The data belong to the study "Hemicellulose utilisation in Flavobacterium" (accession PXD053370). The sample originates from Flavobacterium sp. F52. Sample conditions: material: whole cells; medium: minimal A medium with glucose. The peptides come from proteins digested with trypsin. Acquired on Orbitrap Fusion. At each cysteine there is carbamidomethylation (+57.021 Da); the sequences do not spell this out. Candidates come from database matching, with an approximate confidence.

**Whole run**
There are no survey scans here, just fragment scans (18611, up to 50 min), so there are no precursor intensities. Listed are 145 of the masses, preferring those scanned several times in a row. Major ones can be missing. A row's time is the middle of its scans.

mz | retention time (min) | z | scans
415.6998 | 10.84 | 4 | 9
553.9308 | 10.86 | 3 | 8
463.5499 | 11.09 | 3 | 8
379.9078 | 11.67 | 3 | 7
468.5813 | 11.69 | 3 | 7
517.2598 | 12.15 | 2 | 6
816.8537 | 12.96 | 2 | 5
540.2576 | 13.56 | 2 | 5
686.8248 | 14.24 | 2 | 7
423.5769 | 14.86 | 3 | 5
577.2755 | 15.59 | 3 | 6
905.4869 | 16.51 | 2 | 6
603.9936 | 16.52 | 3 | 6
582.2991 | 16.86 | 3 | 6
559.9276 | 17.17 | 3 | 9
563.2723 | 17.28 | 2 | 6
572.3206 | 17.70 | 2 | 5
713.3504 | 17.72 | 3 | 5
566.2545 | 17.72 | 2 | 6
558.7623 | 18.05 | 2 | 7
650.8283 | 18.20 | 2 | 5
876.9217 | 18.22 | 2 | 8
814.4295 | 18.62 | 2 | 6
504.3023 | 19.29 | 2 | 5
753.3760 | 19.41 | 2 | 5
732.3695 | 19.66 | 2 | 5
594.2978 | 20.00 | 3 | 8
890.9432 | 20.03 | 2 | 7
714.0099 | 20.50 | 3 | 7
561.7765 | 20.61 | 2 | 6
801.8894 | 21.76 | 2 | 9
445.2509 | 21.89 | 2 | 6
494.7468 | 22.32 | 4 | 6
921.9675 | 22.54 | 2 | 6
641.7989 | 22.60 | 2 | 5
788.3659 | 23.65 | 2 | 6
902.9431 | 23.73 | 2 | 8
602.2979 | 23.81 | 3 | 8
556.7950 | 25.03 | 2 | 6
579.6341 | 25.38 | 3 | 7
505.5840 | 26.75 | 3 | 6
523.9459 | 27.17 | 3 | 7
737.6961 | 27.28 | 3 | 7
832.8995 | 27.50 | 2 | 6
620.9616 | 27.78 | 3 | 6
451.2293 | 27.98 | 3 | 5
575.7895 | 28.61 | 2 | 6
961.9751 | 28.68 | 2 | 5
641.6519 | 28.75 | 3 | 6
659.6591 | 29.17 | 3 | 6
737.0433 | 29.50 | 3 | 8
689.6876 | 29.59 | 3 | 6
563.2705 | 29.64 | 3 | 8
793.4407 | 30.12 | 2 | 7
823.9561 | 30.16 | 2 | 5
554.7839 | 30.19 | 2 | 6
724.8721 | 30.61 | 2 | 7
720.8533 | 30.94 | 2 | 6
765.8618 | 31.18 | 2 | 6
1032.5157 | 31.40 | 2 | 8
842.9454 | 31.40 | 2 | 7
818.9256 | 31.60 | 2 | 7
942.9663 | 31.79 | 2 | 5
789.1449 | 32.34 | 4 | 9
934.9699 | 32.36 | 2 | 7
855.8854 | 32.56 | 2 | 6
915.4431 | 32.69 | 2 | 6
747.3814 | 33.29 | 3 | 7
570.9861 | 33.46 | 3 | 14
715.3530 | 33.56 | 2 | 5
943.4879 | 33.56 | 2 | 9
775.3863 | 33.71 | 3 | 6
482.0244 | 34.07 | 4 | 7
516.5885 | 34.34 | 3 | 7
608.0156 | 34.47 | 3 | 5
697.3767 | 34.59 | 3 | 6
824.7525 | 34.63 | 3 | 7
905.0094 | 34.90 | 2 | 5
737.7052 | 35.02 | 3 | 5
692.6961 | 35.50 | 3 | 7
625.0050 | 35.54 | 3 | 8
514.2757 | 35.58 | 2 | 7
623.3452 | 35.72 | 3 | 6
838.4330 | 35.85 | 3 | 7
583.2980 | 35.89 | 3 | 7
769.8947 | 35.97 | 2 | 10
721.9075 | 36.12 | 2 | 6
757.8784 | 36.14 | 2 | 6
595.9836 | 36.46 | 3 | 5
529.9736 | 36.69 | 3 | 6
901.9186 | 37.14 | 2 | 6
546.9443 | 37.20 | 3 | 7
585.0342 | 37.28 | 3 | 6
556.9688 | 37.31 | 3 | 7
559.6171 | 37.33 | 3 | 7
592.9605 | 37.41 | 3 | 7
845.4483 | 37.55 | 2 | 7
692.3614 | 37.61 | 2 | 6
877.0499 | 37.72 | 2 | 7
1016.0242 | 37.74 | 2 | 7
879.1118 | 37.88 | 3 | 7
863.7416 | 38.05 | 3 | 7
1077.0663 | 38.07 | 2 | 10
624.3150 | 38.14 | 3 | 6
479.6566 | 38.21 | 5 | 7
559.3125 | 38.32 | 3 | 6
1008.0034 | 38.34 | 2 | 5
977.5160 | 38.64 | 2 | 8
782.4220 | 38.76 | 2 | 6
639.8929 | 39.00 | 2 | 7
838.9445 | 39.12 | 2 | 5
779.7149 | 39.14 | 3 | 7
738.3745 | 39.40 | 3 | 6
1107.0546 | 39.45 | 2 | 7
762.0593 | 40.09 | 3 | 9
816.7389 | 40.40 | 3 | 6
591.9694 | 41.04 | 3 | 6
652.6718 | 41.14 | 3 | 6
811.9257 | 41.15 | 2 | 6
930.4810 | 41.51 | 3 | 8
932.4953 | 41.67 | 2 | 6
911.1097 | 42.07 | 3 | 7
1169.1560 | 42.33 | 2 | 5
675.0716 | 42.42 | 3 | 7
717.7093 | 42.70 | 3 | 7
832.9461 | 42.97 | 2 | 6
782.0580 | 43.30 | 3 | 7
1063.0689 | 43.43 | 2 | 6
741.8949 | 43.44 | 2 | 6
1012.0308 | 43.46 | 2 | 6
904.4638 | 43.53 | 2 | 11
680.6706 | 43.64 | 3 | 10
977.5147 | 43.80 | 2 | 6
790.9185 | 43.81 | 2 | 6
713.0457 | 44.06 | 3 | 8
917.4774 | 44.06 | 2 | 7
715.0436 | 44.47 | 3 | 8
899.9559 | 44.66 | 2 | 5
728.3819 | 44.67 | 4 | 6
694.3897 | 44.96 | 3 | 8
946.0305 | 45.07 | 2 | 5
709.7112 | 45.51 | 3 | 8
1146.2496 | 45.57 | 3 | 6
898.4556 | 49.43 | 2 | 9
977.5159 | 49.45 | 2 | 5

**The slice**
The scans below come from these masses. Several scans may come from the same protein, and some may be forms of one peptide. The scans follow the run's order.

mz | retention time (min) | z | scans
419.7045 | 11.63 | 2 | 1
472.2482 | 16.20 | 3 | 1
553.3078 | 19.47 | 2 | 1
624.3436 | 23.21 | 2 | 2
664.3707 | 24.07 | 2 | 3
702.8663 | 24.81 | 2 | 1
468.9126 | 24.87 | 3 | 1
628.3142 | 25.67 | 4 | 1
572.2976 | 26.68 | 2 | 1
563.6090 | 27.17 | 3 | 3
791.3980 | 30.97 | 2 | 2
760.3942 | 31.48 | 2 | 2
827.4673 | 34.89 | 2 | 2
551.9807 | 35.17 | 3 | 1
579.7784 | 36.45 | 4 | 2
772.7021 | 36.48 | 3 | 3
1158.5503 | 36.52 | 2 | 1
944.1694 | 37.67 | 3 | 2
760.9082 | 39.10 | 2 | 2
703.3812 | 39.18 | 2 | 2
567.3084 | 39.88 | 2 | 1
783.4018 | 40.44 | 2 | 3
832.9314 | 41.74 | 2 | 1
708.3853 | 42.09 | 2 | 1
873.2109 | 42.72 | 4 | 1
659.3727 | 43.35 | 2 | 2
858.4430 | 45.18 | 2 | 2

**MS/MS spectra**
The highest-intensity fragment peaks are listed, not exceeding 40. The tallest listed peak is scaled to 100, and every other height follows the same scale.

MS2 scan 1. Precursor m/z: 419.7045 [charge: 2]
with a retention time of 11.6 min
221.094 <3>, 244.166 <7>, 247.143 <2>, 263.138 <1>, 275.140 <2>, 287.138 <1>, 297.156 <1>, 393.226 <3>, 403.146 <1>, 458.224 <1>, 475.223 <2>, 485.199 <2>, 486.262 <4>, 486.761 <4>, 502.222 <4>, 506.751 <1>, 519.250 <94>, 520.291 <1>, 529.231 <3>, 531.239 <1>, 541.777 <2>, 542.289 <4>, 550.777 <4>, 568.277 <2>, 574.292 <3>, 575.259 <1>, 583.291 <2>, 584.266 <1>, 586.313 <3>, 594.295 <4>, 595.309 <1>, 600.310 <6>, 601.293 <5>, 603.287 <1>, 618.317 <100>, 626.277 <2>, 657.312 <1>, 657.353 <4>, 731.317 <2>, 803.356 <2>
Marked peaks:
b2 221.094
internal YV 263.138
y2-NH3 287.138
y4-NH3 502.222
y4 519.250
y5-H2O 600.310
y5-NH3 601.293
y5 618.317
Top hit: GYVTNER
ID confidence: 0.80

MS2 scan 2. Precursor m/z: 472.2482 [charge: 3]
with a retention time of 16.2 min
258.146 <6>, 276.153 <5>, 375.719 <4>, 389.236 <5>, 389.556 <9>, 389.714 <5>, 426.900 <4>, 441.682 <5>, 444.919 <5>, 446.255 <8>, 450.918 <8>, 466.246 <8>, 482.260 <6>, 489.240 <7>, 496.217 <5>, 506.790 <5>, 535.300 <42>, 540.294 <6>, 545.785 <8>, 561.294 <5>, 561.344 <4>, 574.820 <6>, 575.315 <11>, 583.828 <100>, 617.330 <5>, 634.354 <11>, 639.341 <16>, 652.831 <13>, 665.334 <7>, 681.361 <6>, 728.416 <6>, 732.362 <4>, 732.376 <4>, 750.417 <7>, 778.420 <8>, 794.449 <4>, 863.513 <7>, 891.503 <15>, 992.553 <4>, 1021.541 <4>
Marked peaks:
y2-H2O 258.146
y2 276.153
y3 389.236
y10^3 389.556
parent-CH4SO^3 450.918
parent-H2O^3 466.246
y8^2 506.790
y9^2 535.300
b10-H2O^2 561.294
y10-H2O^2 574.820
y10-NH3^2 575.315
y10^2 583.828
y11^2 634.354
internal PGQRPE 665.334
y6 728.416
Top hit: M(+15.99)TPGQRPELIEK
ID confidence: 0.99

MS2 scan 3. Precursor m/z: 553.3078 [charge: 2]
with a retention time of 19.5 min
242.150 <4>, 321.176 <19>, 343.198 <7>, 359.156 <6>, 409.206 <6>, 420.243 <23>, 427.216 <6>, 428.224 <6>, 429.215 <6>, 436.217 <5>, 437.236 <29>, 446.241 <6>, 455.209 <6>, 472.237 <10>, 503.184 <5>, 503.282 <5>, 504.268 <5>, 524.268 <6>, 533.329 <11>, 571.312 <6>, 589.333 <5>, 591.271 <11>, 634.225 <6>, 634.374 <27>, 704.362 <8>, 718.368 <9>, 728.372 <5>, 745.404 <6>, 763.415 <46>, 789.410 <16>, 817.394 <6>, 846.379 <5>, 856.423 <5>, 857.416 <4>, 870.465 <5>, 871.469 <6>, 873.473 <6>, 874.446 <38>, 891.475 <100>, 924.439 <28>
Marked peaks:
internal IQ 242.150
y3 321.176
b3 343.198
internal QET 359.156
y4 420.243
y8-H2O^2 437.236
y8^2 446.241
b4-NH3 455.209
b4 472.237
y5 533.329
y6 634.374
y7-H2O 745.404
y7 763.415
y8-H2O 873.473
y8-NH3 874.446
y8 891.475
Top hit: TIQETIVSSK
ID confidence: 0.99
Further peaks fit a co-eluting peptide: SYDHMLVDK [z=2] - b4 503.184, b5 634.225, b7 846.379, y7 857.416

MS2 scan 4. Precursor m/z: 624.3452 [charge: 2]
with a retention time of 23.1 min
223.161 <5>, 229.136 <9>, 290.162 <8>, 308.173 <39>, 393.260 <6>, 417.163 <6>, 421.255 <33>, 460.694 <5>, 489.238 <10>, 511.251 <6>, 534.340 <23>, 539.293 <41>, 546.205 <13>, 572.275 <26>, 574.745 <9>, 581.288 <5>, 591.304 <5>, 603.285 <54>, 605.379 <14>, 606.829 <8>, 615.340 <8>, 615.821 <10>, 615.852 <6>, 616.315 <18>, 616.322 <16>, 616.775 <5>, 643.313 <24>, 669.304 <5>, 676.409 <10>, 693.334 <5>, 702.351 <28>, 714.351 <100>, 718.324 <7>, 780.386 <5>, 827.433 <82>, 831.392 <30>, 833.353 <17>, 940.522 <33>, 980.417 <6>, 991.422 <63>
Marked peaks:
b3-H2O 290.162
b3 308.173
a4 393.260
b4 421.255
b5 534.340
y10^2 539.293
y5 572.275
b6 605.379
parent-H2O^2 615.340
parent-NH3^2 615.821
y6 643.313
b7 676.409
y7 714.351
y8 827.433
y9 940.522
Top hit: GIHLIAAPEGNR
ID confidence: 0.99

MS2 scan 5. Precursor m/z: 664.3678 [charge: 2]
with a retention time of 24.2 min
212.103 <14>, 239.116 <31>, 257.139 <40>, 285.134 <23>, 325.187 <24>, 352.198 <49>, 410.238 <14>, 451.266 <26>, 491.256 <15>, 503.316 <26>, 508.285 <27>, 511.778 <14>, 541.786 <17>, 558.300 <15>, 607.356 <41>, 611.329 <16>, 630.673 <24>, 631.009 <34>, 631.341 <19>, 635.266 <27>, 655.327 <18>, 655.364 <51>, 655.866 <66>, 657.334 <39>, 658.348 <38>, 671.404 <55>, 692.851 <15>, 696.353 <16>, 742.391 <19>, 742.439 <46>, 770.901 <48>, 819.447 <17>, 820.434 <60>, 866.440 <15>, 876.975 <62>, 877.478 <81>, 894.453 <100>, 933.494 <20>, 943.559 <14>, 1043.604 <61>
Marked peaks:
a2 257.139
b2 285.134
internal PAGV 325.187
b10^2 491.256
y5 503.316
b11^2 541.786
parent-H2O^2 655.364
parent-NH3^2 655.866
b6 657.334
y7 671.404
y8 742.439
y11 1043.604
Top hit: HFTSLAPAGVTVK
ID confidence: 0.50
Next best: HFTSIAPAGVTVK, probability 0.50
Mass alone cannot separate the I and L versions.

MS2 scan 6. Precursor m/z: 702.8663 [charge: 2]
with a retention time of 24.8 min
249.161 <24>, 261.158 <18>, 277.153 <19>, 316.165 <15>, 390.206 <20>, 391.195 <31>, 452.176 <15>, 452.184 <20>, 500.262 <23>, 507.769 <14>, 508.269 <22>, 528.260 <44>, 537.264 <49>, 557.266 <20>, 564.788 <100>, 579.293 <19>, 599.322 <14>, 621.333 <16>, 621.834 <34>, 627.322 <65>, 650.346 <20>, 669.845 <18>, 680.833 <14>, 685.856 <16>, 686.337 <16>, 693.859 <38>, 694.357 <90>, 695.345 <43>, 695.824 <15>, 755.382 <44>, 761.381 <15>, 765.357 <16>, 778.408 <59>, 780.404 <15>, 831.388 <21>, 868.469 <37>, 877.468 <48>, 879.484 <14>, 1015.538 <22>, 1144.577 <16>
Marked peaks:
a2 249.161
y2 261.158
b2 277.153
b3 391.195
a4 500.262
y8^2 507.769
b8^2 508.269
b4 528.260
y4 537.264
y9^2 564.788
y10^2 621.333
b5 627.322
y5 650.346
parent-H2O^2 693.859
parent-NH3^2 694.357
b6 755.382
y6-NH3 761.381
y6 778.408
b7 868.469
y7 877.468
b8 1015.538
b9 1144.577
Top hit: YINHVQIFENK
ID confidence: 0.99

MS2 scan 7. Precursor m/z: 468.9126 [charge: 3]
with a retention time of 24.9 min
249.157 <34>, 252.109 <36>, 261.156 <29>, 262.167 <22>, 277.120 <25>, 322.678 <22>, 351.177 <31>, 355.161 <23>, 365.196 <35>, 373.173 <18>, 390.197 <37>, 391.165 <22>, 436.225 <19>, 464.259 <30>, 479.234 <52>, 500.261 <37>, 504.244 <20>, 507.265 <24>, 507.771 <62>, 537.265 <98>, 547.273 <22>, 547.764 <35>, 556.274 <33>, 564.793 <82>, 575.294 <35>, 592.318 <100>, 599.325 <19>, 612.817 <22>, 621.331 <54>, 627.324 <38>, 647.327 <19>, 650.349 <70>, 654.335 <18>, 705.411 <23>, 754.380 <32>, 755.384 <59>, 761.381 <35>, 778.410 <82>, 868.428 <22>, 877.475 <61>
Same neutral mass as scan 6, at another charge and at about the same time. Recurring here: that scan's y2, y4, y5, y6, y7, y8^2, y9^2 and y10^2.
Marked peaks:
a2 249.157
internal NH 252.109
y2 261.156
internal FE 277.120
internal NHV 351.177
y3-NH3 373.173
y3 390.197
internal INHV 464.259
internal NHVQ 479.234
internal IFEN 504.244
y8^2 507.771
y4 537.265
y9-NH3^2 556.274
y9^2 564.793
a5 599.325
y10-NH3^2 612.817
y10^2 621.331
b5 627.324
y5 650.349
b6 755.384
y6-NH3 761.381
y6 778.410
y7 877.475
Top hit: YINHVQIFENK
ID confidence: 0.99

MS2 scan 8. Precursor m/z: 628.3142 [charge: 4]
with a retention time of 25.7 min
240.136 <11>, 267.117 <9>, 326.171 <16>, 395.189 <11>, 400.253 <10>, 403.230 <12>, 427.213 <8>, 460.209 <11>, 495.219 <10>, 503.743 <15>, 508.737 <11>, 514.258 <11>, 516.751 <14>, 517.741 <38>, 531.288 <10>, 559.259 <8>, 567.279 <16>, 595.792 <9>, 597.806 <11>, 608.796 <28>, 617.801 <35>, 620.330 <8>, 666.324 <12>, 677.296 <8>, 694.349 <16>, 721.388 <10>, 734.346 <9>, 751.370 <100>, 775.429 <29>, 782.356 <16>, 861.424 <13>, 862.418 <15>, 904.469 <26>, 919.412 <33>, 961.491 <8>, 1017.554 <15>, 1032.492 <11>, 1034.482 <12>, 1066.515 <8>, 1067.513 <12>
Marked peaks:
internal PID 326.171
y4 403.230
b10-H2O^2 508.737
y5-NH3 514.258
b10^2 517.741
y5 531.288
b11^2 567.279
b12-H2O^2 608.796
b12^2 617.801
b13^2 666.324
y6 694.349
y7-NH3 734.346
y7 751.370
b10 1034.482
y10 1066.515
Top hit: VTPHHGGQGYVTPIDSIGYQAANK
ID confidence: 0.90

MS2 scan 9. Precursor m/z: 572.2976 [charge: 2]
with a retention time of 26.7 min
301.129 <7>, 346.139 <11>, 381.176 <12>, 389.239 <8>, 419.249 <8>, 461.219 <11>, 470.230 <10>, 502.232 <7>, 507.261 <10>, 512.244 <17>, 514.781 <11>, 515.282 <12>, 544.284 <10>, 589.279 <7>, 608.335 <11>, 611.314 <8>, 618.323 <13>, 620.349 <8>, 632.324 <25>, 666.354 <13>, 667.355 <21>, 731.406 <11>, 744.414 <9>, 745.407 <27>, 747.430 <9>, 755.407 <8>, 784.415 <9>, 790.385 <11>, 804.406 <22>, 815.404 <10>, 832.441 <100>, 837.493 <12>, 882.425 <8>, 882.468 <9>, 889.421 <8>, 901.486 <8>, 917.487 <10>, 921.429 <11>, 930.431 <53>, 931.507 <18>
Marked peaks:
b4-H2O 381.176
y3 389.239
y9^2 514.781
y9^2+i 515.282
y5 632.324
y6 745.407
y7 832.441
y8 931.507
Top hit: DPVSIENIEK
ID confidence: 0.99

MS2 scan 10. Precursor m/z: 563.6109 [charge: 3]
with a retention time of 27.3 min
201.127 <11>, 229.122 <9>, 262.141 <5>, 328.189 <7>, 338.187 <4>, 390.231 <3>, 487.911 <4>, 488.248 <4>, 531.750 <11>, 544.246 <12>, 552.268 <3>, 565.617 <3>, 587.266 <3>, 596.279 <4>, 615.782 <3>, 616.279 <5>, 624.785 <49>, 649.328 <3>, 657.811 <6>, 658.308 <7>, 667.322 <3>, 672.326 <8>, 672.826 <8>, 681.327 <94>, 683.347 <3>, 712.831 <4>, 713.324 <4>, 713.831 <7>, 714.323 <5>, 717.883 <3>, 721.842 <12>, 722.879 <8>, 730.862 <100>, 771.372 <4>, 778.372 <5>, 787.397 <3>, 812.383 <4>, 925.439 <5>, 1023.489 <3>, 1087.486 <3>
Marked peaks:
a2 201.127
b2 229.122
y2 262.141
b3 328.189
y3 390.231
y8^2 531.750
y9-H2O^2 587.266
y9^2 596.279
y10-H2O^2 615.782
y10-NH3^2 616.279
y10^2 624.785
y5 649.328
y11-H2O^2 672.326
y11-NH3^2 672.826
y11^2 681.327
y12^2 730.862
y6 778.372
y13^2 787.397
y7 925.439
Top hit: DIVLGEHFEQMKDK
ID confidence: 0.99

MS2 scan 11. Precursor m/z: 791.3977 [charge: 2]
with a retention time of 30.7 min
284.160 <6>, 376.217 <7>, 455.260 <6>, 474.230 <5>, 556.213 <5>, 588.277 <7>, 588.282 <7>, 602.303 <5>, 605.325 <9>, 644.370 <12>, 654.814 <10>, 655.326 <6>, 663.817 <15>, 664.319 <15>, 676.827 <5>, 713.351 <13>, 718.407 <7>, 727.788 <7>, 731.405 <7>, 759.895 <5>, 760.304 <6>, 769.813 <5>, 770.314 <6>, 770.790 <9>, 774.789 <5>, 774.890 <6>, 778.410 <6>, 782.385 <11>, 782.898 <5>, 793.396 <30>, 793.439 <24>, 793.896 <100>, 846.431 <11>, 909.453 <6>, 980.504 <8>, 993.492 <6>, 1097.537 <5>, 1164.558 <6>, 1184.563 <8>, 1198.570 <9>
Marked peaks:
y3 376.217
b5 455.260
b6 602.303
y5 605.325
y11-H2O^2 654.814
y11^2 663.817
y11^2+i 664.319
y12^2 713.351
y6 718.407
parent-H2O^2 782.385
parent-NH3^2 782.898
y8 980.504
y10 1198.570
Top hit: GVVQAM(+15.99)DFLTQQTK
ID confidence: 0.99

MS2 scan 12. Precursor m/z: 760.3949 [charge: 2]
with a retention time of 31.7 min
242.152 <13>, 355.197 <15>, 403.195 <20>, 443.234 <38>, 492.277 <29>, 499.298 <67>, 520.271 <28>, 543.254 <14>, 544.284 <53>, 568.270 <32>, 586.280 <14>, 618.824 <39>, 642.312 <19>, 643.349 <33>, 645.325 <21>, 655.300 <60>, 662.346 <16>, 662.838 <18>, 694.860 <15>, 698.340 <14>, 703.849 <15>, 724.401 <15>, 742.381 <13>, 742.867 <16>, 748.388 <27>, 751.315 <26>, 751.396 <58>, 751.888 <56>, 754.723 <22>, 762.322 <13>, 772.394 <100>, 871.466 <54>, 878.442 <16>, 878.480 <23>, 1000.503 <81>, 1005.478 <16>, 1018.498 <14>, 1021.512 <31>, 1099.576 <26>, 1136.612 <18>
Marked peaks:
internal VTGP 355.197
b4-H2O 403.195
y4 443.234
b5 520.271
y5 544.284
y6 643.349
b7 748.388
parent-H2O^2 751.396
parent-NH3^2 751.888
y7 772.394
y8 871.466
y9 1000.503
y10 1099.576
Top hit: GLSYVEVEVTGPNR
ID confidence: 0.90

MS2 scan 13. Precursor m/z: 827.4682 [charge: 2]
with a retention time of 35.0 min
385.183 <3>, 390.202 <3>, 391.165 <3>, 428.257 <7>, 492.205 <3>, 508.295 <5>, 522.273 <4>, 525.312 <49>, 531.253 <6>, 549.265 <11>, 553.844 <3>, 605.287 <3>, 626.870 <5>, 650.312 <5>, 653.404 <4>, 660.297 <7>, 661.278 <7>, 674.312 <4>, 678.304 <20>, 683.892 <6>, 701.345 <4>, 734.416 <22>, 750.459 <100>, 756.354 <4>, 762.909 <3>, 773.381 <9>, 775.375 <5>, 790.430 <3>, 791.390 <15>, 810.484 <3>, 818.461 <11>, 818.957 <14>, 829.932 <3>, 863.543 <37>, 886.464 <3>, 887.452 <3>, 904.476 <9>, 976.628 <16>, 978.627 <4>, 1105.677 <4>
Marked peaks:
internal FEI 390.202
y4 428.257
internal TNFE 492.205
y5 525.312
b5-H2O 531.253
b5 549.265
y11^2 626.870
a6 650.312
y6 653.404
b6-H2O 660.297
b6-NH3 661.278
b6 678.304
y12^2 683.892
y13^2 734.416
y7 750.459
b7-H2O 773.381
b7 791.390
parent-H2O^2 818.461
parent-NH3^2 818.957
y8 863.543
b8-H2O 886.464
b8-NH3 887.452
b8 904.476
y9 976.628
y10 1105.677
Top hit: SVTNFEILPKPPVGR
ID confidence: 0.99

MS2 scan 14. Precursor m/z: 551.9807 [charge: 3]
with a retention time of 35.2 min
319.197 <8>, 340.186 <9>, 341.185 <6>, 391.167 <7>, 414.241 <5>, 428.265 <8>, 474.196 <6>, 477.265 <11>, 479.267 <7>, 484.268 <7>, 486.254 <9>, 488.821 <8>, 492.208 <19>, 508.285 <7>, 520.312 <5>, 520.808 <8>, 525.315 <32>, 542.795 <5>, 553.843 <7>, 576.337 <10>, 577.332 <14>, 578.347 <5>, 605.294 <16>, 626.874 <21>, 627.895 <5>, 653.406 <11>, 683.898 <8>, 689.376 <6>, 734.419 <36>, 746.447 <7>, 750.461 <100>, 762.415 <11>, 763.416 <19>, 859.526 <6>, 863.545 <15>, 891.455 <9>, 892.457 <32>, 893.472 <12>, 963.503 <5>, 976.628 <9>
Same neutral mass as scan 13, in a different charge state and at about the same time. Recurring here: scan 13's y5, y6, y7, y8, y9, y11^2, y12^2 and y13^2.
Marked peaks:
y4 428.265
y9^2 488.821
internal TNFE 492.208
y5-NH3 508.285
y5 525.315
y11^2 626.874
y6 653.406
y12^2 683.898
y13^2 734.419
y7 750.461
y8 863.545
y9 976.628
Top hit: SVTNFEILPKPPVGR
ID confidence: 0.99

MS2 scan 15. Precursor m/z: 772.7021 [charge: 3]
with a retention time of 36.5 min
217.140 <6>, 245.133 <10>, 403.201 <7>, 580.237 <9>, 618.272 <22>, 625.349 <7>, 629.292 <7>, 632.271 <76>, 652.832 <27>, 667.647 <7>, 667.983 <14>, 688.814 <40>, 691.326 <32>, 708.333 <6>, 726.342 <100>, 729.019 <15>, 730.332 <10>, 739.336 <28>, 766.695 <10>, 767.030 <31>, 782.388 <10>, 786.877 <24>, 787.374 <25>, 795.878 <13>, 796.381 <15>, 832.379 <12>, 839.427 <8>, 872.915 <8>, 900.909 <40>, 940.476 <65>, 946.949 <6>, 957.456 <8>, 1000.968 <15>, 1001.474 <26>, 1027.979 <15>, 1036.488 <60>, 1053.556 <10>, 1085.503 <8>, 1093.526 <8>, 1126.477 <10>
Marked peaks:
b2 245.133
b4 403.201
internal PGFYD 580.237
y5 629.292
b11^2 632.271
y11^2 652.832
y17^3 667.647
y17^3+i 667.983
b12^2 688.814
y18^3 691.326
y6-H2O 708.333
y6 726.342
y19^3 729.019
b13-H2O^2 730.332
b13^2 739.336
parent-H2O^3 766.695
parent-NH3^3 767.030
b14-H2O^2 786.877
b14-H2O^2+i 787.374
b14^2 795.878
b14^2+i 796.381
y14^2 832.379
y7 839.427
b16^2 872.915
y15^2 900.909
y8 940.476
y16^2 957.456
y17^2 1000.968
y17^2+i 1001.474
b18^2 1027.979
y18^2 1036.488
y9 1053.556
b19^2 1085.503
b10 1126.477
Top hit: MIASLHDEN(+0.98)NHITIPGFYDK
ID confidence: 0.85
Next best: MIASLHDENN(+0.98)HITIPGFYDK, probability 0.10
These differ only in where the modification sits.

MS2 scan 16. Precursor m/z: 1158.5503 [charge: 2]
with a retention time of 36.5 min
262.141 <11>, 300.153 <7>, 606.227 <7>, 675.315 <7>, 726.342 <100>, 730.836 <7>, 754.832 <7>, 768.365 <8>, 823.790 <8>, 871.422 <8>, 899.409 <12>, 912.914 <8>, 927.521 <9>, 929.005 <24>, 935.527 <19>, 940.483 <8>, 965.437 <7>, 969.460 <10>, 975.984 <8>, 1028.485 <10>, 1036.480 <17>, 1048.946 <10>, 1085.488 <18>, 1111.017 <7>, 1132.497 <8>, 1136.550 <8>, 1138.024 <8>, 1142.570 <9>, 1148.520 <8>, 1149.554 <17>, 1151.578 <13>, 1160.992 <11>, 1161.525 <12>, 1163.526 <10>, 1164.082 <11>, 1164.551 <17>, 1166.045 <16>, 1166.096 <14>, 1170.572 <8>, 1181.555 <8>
Marked peaks:
y2 262.141
y6 726.342
b13-NH3^2 730.836
b7 768.365
y8 940.483
y18^2 1036.480
b19^2 1085.488
parent-H2O^2 1149.554
Top hit: MIASLHDEN(+0.98)NHITIPGFYDK
ID confidence: 0.35
Next best: MIASLHDENN(+0.98)HITIPGFYDK, probability 0.35
These differ only in where the modification sits.

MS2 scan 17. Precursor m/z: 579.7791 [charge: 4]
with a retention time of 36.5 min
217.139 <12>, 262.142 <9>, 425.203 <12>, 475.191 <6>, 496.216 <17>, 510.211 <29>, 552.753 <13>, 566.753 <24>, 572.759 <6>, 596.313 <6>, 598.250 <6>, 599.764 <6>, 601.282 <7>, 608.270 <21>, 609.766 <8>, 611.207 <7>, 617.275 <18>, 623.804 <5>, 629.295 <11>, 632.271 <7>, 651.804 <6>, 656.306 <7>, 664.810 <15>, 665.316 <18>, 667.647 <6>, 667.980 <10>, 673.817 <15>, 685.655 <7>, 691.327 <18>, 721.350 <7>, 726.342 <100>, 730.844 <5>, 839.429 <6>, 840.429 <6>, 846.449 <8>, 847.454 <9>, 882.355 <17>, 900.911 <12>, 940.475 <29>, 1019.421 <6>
Marked peaks:
a2 217.139
y2 262.142
y3 425.203
y5 629.295
b11^2 632.271
y17^3 667.647
y17^3+i 667.980
b18^3 685.655
y18^3 691.327
y6 726.342
y7 839.429
y7+i 840.429
y15^2 900.911
y8 940.475
Top hit: MIASLHDEN(+0.98)NHITIPGFYDK
ID confidence: 0.50
Next best: MIASLHDENN(+0.98)HITIPGFYDK, probability 0.45
These differ only in where the modification sits.

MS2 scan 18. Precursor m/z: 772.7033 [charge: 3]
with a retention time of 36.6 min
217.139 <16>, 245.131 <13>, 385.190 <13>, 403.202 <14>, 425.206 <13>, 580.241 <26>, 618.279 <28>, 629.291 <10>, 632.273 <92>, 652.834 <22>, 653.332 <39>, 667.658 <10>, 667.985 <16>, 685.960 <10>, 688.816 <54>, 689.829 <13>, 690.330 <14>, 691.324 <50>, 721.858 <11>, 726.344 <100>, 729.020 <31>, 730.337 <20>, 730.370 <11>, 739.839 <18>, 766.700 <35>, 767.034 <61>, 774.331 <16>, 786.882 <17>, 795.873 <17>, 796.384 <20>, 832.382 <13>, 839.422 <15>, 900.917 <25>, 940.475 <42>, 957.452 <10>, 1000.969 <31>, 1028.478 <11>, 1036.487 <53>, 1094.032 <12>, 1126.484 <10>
The same precursor as scan 15 and at about the same time. The peaks in common include that scan's y11^2, y14^2, y15^2, y16^2, y17^2, y18^2, y18^3 and y19^3.
Marked peaks:
a2 217.139
b2 245.131
b4-H2O 385.190
b4 403.202
y3 425.206
internal PGFYD 580.241
y5 629.291
b11^2 632.273
y11^2 652.834
b12^2 688.816
y18^3 691.324
y6 726.344
y19^3 729.020
b13-H2O^2 730.337
parent-H2O^3 766.700
parent-NH3^3 767.034
b14-H2O^2 786.882
y14^2 832.382
y7 839.422
y15^2 900.917
y8 940.475
y16^2 957.452
y17^2 1000.969
y18^2 1036.487
b10 1126.484
Top hit: MIASLHDEN(+0.98)NHITIPGFYDK
ID confidence: 0.85
Next best: MIASLHDENN(+0.98)HITIPGFYDK, probability 0.10
These differ only in where the modification sits.

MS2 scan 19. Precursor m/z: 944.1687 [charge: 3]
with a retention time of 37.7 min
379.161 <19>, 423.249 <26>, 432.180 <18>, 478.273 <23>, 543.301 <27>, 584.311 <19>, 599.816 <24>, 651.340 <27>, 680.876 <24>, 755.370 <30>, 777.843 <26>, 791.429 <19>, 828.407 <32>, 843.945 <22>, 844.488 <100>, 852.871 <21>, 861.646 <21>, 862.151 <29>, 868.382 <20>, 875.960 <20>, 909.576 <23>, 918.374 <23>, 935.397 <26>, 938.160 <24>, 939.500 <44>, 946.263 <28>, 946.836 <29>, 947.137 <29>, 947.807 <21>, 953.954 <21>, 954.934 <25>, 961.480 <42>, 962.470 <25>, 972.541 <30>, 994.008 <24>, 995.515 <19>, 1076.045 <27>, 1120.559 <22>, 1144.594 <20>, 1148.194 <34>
Marked peaks:
y9-NH3^2 478.273
y12^2 651.340
y8 844.488
b8 909.576
parent-H2O^3 938.160
y18^2 961.480
y9 972.541
b18^2 994.008
Top hit: LKNDVILISDTGM(+15.99)ISNQQPSITTGLR
ID confidence: 0.60

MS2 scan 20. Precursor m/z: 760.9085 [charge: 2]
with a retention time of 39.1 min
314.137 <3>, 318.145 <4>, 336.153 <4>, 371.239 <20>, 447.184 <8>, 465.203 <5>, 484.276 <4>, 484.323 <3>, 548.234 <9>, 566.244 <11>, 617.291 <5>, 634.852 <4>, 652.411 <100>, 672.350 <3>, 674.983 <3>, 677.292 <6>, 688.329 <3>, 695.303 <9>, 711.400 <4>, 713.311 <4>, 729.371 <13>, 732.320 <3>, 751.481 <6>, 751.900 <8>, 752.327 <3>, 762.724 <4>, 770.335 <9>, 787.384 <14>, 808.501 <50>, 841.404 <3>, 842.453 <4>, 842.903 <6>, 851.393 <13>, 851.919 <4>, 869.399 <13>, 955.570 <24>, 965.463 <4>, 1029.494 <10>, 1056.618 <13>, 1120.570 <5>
Marked peaks:
b3-H2O 318.145
b3 336.153
y3 371.239
b4-H2O 447.184
y4 484.323
b5-H2O 548.234
b5 566.244
y12-H2O^2 634.852
y6 652.411
b6-H2O 695.303
b6 713.311
y7 751.481
parent-H2O^2 751.900
b7-H2O 752.327
b7 770.335
y8 808.501
a8 841.404
b8-H2O 851.393
b8 869.399
y9 955.570
y10 1056.618
Top hit: AYTETFGVPAIPVR
ID confidence: 0.99

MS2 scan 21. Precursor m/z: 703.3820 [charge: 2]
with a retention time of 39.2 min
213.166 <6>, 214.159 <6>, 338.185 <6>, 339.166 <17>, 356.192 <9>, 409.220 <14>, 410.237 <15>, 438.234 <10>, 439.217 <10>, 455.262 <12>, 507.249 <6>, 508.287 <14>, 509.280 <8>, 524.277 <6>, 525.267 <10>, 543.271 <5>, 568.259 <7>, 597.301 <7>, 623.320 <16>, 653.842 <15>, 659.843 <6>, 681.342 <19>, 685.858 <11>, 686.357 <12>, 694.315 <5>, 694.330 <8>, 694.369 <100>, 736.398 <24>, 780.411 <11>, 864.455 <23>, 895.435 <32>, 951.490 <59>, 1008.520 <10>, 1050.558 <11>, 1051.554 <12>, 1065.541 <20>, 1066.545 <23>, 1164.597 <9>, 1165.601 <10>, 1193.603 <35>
Marked peaks:
y3 439.217
y4 568.259
y11^2 597.301
y12^2 653.842
y5 681.342
parent-H2O^2 694.369
y6 780.411
y7 895.435
y8 1008.520
y9 1065.541
y9+i 1066.545
y11 1193.603
Top hit: VLGAGLDVLEYEK
ID confidence: 0.99

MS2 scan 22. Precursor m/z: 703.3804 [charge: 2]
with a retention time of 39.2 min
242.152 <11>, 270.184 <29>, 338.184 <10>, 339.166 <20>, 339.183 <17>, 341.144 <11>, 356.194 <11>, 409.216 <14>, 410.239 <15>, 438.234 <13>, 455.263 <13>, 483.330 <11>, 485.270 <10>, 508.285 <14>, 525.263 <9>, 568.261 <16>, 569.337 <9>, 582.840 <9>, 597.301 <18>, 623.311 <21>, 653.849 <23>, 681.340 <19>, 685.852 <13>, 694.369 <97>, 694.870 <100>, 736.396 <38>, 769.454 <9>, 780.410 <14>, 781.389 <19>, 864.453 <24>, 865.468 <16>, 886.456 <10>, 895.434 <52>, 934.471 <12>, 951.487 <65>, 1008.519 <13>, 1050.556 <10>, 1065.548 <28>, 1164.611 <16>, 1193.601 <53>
Same precursor as scan 21 and at about the same time. Recurring here: that scan's y5, y6, y7, y8, y9, y11, y11^2 and y12^2.
Marked peaks:
b3 270.184
y4 568.261
y11^2 597.301
y12^2 653.849
y5 681.340
parent-H2O^2 694.369
parent-NH3^2 694.870
y6 780.410
y7 895.434
y8 1008.519
y9 1065.548
y11 1193.601
Top hit: VLGAGLDVLEYEK
ID confidence: 0.99

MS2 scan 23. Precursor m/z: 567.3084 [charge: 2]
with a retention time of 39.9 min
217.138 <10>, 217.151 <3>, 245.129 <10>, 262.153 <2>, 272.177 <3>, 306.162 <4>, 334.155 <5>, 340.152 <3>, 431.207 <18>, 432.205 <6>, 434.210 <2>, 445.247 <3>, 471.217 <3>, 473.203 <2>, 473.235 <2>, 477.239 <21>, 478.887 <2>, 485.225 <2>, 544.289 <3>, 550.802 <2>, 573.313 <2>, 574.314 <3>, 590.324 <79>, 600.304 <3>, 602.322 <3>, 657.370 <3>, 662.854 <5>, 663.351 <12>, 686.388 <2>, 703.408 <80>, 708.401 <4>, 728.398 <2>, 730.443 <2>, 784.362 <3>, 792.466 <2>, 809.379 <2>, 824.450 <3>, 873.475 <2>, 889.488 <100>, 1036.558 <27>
Marked peaks:
b2 245.129
y2 262.153
internal FW-CO 306.162
internal FW 334.155
b3 431.207
y7^2 445.247
y4 477.239
b4 544.289
y5 590.324
b5 657.370
y6-NH3 686.388
y6 703.408
y7 889.488
y8 1036.558
Top hit: PFWIINTSR
ID confidence: 0.99

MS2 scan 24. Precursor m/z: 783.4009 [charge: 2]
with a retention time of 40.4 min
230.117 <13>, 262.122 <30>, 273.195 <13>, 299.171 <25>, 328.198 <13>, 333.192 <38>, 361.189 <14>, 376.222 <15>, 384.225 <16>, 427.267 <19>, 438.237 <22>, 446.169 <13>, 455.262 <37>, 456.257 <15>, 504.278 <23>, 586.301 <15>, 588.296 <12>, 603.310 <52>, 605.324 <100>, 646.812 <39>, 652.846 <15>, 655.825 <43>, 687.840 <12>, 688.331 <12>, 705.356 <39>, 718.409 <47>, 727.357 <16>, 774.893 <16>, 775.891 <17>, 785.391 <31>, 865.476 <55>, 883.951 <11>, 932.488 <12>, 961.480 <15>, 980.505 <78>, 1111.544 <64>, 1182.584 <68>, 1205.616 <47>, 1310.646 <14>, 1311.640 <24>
Against scan 11, the neutral mass is about 15.99 Da lighter. Shared peaks include scan 11's b5, y3, y5, y6 and y8. Moved by the same mass, divided by the ion's charge: scan 11's b6 to 586.301, y10 to 1182.584, y11^2 to 655.825, y12^2 to 705.356.
Marked peaks:
internal VQA 299.171
y3 376.222
b4 384.225
a5 427.267
b5-NH3 438.237
internal QAMD 446.169
b5 455.262
y4 504.278
b6 586.301
y5-NH3 588.296
y5 605.324
y11-H2O^2 646.812
y11^2 655.825
y12^2 705.356
y6 718.409
parent-NH3^2 774.893
y7 865.476
b9 961.480
y8 980.505
y9 1111.544
y10 1182.584
y11 1310.646
Top hit: GVVQAMDFLTQQTK
ID confidence: 0.99

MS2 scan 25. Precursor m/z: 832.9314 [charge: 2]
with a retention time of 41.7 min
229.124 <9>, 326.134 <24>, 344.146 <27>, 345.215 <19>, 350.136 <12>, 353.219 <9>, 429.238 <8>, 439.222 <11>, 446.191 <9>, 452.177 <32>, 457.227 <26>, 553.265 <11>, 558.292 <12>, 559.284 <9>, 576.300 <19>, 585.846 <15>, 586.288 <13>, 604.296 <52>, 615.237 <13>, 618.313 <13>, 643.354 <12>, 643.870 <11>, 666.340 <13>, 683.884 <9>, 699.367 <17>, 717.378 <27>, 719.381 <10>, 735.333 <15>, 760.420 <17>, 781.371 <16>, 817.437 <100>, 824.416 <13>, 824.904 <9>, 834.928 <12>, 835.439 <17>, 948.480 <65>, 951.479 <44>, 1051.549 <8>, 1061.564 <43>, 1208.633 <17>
Marked peaks:
b3-H2O 326.134
b3 344.146
y3 345.215
b4-H2O 439.222
b4 457.227
a5 576.300
b5-H2O 586.288
b5 604.296
b6-H2O 699.367
b6 717.378
y7 760.420
y8 817.437
parent-NH3^2 824.416
y9 948.480
y10 1061.564
y11 1208.633
Top hit: EVDLFLMGSTNLPTK
ID confidence: 0.99

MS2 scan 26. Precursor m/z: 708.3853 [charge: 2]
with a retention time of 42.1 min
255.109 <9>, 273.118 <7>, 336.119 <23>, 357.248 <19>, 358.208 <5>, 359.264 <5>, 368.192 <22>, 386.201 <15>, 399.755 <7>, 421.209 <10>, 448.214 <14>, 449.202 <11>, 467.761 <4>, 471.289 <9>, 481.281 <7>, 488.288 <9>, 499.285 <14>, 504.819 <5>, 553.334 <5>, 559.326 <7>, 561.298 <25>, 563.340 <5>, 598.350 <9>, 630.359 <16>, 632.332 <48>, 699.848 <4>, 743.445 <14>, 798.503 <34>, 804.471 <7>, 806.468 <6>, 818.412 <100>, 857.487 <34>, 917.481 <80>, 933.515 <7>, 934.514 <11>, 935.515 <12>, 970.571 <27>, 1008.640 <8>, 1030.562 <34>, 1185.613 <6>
Marked peaks:
b3-H2O 255.109
b3 273.118
a4 358.208
b4-H2O 368.192
b4 386.201
y4 448.214
a5 471.289
b5 499.285
y5 561.298
b6 598.350
y6 632.332
y7 818.412
y8 917.481
y9 1030.562
Top hit: GQSLIVWAISEGR
ID confidence: 0.99

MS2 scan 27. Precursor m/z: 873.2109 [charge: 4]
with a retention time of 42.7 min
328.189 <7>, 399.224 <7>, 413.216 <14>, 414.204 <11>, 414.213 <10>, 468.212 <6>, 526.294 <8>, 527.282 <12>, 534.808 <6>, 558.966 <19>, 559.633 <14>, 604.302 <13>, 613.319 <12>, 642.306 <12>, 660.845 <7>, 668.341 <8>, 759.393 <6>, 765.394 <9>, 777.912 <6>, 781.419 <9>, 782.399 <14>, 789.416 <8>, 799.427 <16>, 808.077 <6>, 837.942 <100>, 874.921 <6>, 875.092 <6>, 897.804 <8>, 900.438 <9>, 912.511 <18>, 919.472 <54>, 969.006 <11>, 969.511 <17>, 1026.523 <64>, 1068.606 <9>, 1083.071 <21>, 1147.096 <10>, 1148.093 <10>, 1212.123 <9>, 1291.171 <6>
Marked peaks:
b4 413.216
b5 526.294
y17^3 558.966
y12^2 604.302
b6 613.319
y13^2 660.845
y22^3 765.394
b8-H2O 781.419
b8-NH3 782.399
y16^2 789.416
b8 799.427
y23^3 808.077
y17^2 837.942
y26^3 897.804
y9 900.438
b9 912.511
y18^2 919.472
y19^2 969.006
y19^2+i 969.511
y20^2 1026.523
b11 1068.606
y21^2 1083.071
Top hit: INANLSSVIGVKELDVYPGLSLGLHNFGGHVGGR
ID confidence: 0.90

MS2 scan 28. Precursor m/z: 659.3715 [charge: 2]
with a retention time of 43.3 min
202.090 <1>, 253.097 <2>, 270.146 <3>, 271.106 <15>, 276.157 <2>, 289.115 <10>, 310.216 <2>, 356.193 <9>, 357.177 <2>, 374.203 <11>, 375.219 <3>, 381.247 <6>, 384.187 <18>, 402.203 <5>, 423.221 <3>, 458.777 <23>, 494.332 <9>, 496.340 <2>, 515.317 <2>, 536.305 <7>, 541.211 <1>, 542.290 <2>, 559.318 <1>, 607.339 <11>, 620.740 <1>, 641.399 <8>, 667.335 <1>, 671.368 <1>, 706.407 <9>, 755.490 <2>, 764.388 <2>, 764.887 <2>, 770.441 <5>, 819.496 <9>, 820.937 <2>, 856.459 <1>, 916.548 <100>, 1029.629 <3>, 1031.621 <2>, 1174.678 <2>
Marked peaks:
b4-H2O 271.106
y2 276.157
b4 289.115
a5 374.203
internal PIVA 381.247
b5-H2O 384.187
b5 402.203
y3 423.221
y8^2 458.777
internal PIVAL 494.332
y9^2 515.317
y4 536.305
y5 607.339
internal PIVALF 641.399
y6 706.407
y7 819.496
y8 916.548
y9 1029.629
Top hit: SGGSIPIVALFEK
ID confidence: 0.99

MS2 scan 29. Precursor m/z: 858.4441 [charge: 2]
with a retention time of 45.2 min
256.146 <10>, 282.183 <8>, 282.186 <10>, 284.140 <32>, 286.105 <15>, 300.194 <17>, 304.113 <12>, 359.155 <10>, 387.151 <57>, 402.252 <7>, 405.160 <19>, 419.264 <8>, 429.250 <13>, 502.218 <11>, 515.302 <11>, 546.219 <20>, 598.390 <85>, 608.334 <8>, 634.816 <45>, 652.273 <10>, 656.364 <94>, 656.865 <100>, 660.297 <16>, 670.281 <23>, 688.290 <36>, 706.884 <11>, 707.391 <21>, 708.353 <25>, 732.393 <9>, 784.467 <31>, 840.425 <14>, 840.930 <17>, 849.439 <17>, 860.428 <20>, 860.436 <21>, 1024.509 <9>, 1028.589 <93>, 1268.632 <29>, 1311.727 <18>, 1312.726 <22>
Marked peaks:
internal PW 284.140
b3-H2O 286.105
b3 304.113
b4-H2O 387.151
b4 405.160
b5 502.218
y5 598.390
y10^2 656.364
y10^2+i 656.865
a6 660.297
b6-H2O 670.281
b6 688.290
y11^2 706.884
y6 784.467
parent-H2O^2 849.439
y8 1028.589
y10 1311.727
y10+i 1312.726
Top hit: SESTPWPFWPLQLK
ID confidence: 0.90

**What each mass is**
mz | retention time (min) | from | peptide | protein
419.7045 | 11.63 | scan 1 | GYVTNER (uncertain) | Acetylornithine deacetylase/Succinyl-diaminopimelate desuccinylase (A0A1G5B7J1), if the peptide is right
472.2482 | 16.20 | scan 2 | M(+15.99)TPGQRPELIEK | Glutamate synthase [NADPH] small chain (A0AAC9CZ13)
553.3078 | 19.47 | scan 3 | TIQETIVSSK | -
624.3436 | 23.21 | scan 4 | GIHLIAAPEGNR | D-isomer specific 2-hydroxyacid dehydrogenase (A0A444VX21)
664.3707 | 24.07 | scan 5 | HFTSLAPAGVTVK (I or L uncertain) | Acetylornithine deacetylase/Succinyl-diaminopimelate desuccinylase (A0A1G5B7J1)
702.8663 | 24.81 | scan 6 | YINHVQIFENK | galT
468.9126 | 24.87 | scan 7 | YINHVQIFENK | galT
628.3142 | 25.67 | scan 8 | VTPHHGGQGYVTPIDSIGYQAANK | Acetylornithine deacetylase/Succinyl-diaminopimelate desuccinylase (A0A1G5B7J1)
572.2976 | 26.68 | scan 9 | DPVSIENIEK | Glutamate synthase [NADPH] small chain (A0AAC9CZ13)
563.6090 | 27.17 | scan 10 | DIVLGEHFEQMKDK | -
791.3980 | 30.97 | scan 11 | GVVQAM(+15.99)DFLTQQTK | Glutamate synthase [NADPH] small chain (A0AAC9CZ13)
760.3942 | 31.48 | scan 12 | GLSYVEVEVTGPNR | Acetylornithine deacetylase/Succinyl-diaminopimelate desuccinylase (A0A1G5B7J1)
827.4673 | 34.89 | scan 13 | SVTNFEILPKPPVGR | Glutamate synthase [NADPH] small chain (A0AAC9CZ13)
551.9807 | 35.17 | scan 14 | SVTNFEILPKPPVGR | Glutamate synthase [NADPH] small chain (A0AAC9CZ13)
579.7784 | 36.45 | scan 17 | MIASLHDEN(+0.98)NHITIPGFYDK (site uncertain) | Acetylornithine deacetylase/Succinyl-diaminopimelate desuccinylase (A0A1G5B7J1)
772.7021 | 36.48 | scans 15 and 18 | MIASLHDEN(+0.98)NHITIPGFYDK (site uncertain) | Acetylornithine deacetylase/Succinyl-diaminopimelate desuccinylase (A0A1G5B7J1)
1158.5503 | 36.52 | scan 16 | MIASLHDEN(+0.98)NHITIPGFYDK (only a guess) | Acetylornithine deacetylase/Succinyl-diaminopimelate desuccinylase (A0A1G5B7J1), if the peptide is right
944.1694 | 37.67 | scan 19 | LKNDVILISDTGM(+15.99)ISNQQPSITTGLR (uncertain) | Acetylornithine deacetylase/Succinyl-diaminopimelate desuccinylase (A0A1G5B7J1), if the peptide is right
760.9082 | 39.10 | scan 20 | AYTETFGVPAIPVR | Acetylornithine deacetylase/Succinyl-diaminopimelate desuccinylase (A0A1G5B7J1)
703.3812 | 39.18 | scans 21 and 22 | VLGAGLDVLEYEK | D-isomer specific 2-hydroxyacid dehydrogenase (A0A444VX21)
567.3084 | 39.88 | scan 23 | PFWIINTSR | D-isomer specific 2-hydroxyacid dehydrogenase (A0A444VX21)
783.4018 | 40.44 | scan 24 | GVVQAMDFLTQQTK | Glutamate synthase [NADPH] small chain (A0AAC9CZ13)
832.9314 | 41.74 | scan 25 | EVDLFLMGSTNLPTK | Glutamate synthase [NADPH] small chain (A0AAC9CZ13)
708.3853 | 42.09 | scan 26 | GQSLIVWAISEGR | Glutamate synthase [NADPH] small chain (A0AAC9CZ13)
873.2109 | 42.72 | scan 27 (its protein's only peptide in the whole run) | INANLSSVIGVKELDVYPGLSLGLHNFGGHVGGR | Outer membrane protein beta-barrel domain-containing protein (A0ABY0LDC4) (rests on one peptide)
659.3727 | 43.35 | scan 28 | SGGSIPIVALFEK | Acetylornithine deacetylase/Succinyl-diaminopimelate desuccinylase (A0A1G5B7J1)
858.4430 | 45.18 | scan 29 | SESTPWPFWPLQLK | Glutamate synthase [NADPH] small chain (A0AAC9CZ13)

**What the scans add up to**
- Scans 2, 9, 11, 13, 14, 24, 25, 26 and 29: 7 peptides of Glutamate synthase [NADPH] small chain (gltB_2, A0AAC9CZ13, Flavobacterium anhuiense). These scans cover residues 112-121, 252-265, 306-334, 374-385, 445-457 and 462-476 of its 484 residues.
- Scans 4, 21, 22 and 23: 3 peptides of D-isomer specific 2-hydroxyacid dehydrogenase (NU08_2989, A0A444VX21, Flavobacterium anhuiense). These scans cover residues 88-99, 221-229 and 247-259 of its 316 residues.
- Scans 5, 8, 12, 15, 17, 18, 20 and 28: 6 peptides of Acetylornithine deacetylase/Succinyl-diaminopimelate desuccinylase (BB050_01256, A0A1G5B7J1, Flavobacterium anhuiense). These scans cover residues 202-215, 236-255 and 350-413 of its 462 residues. Scans 1, 16 and 19 may belong here too.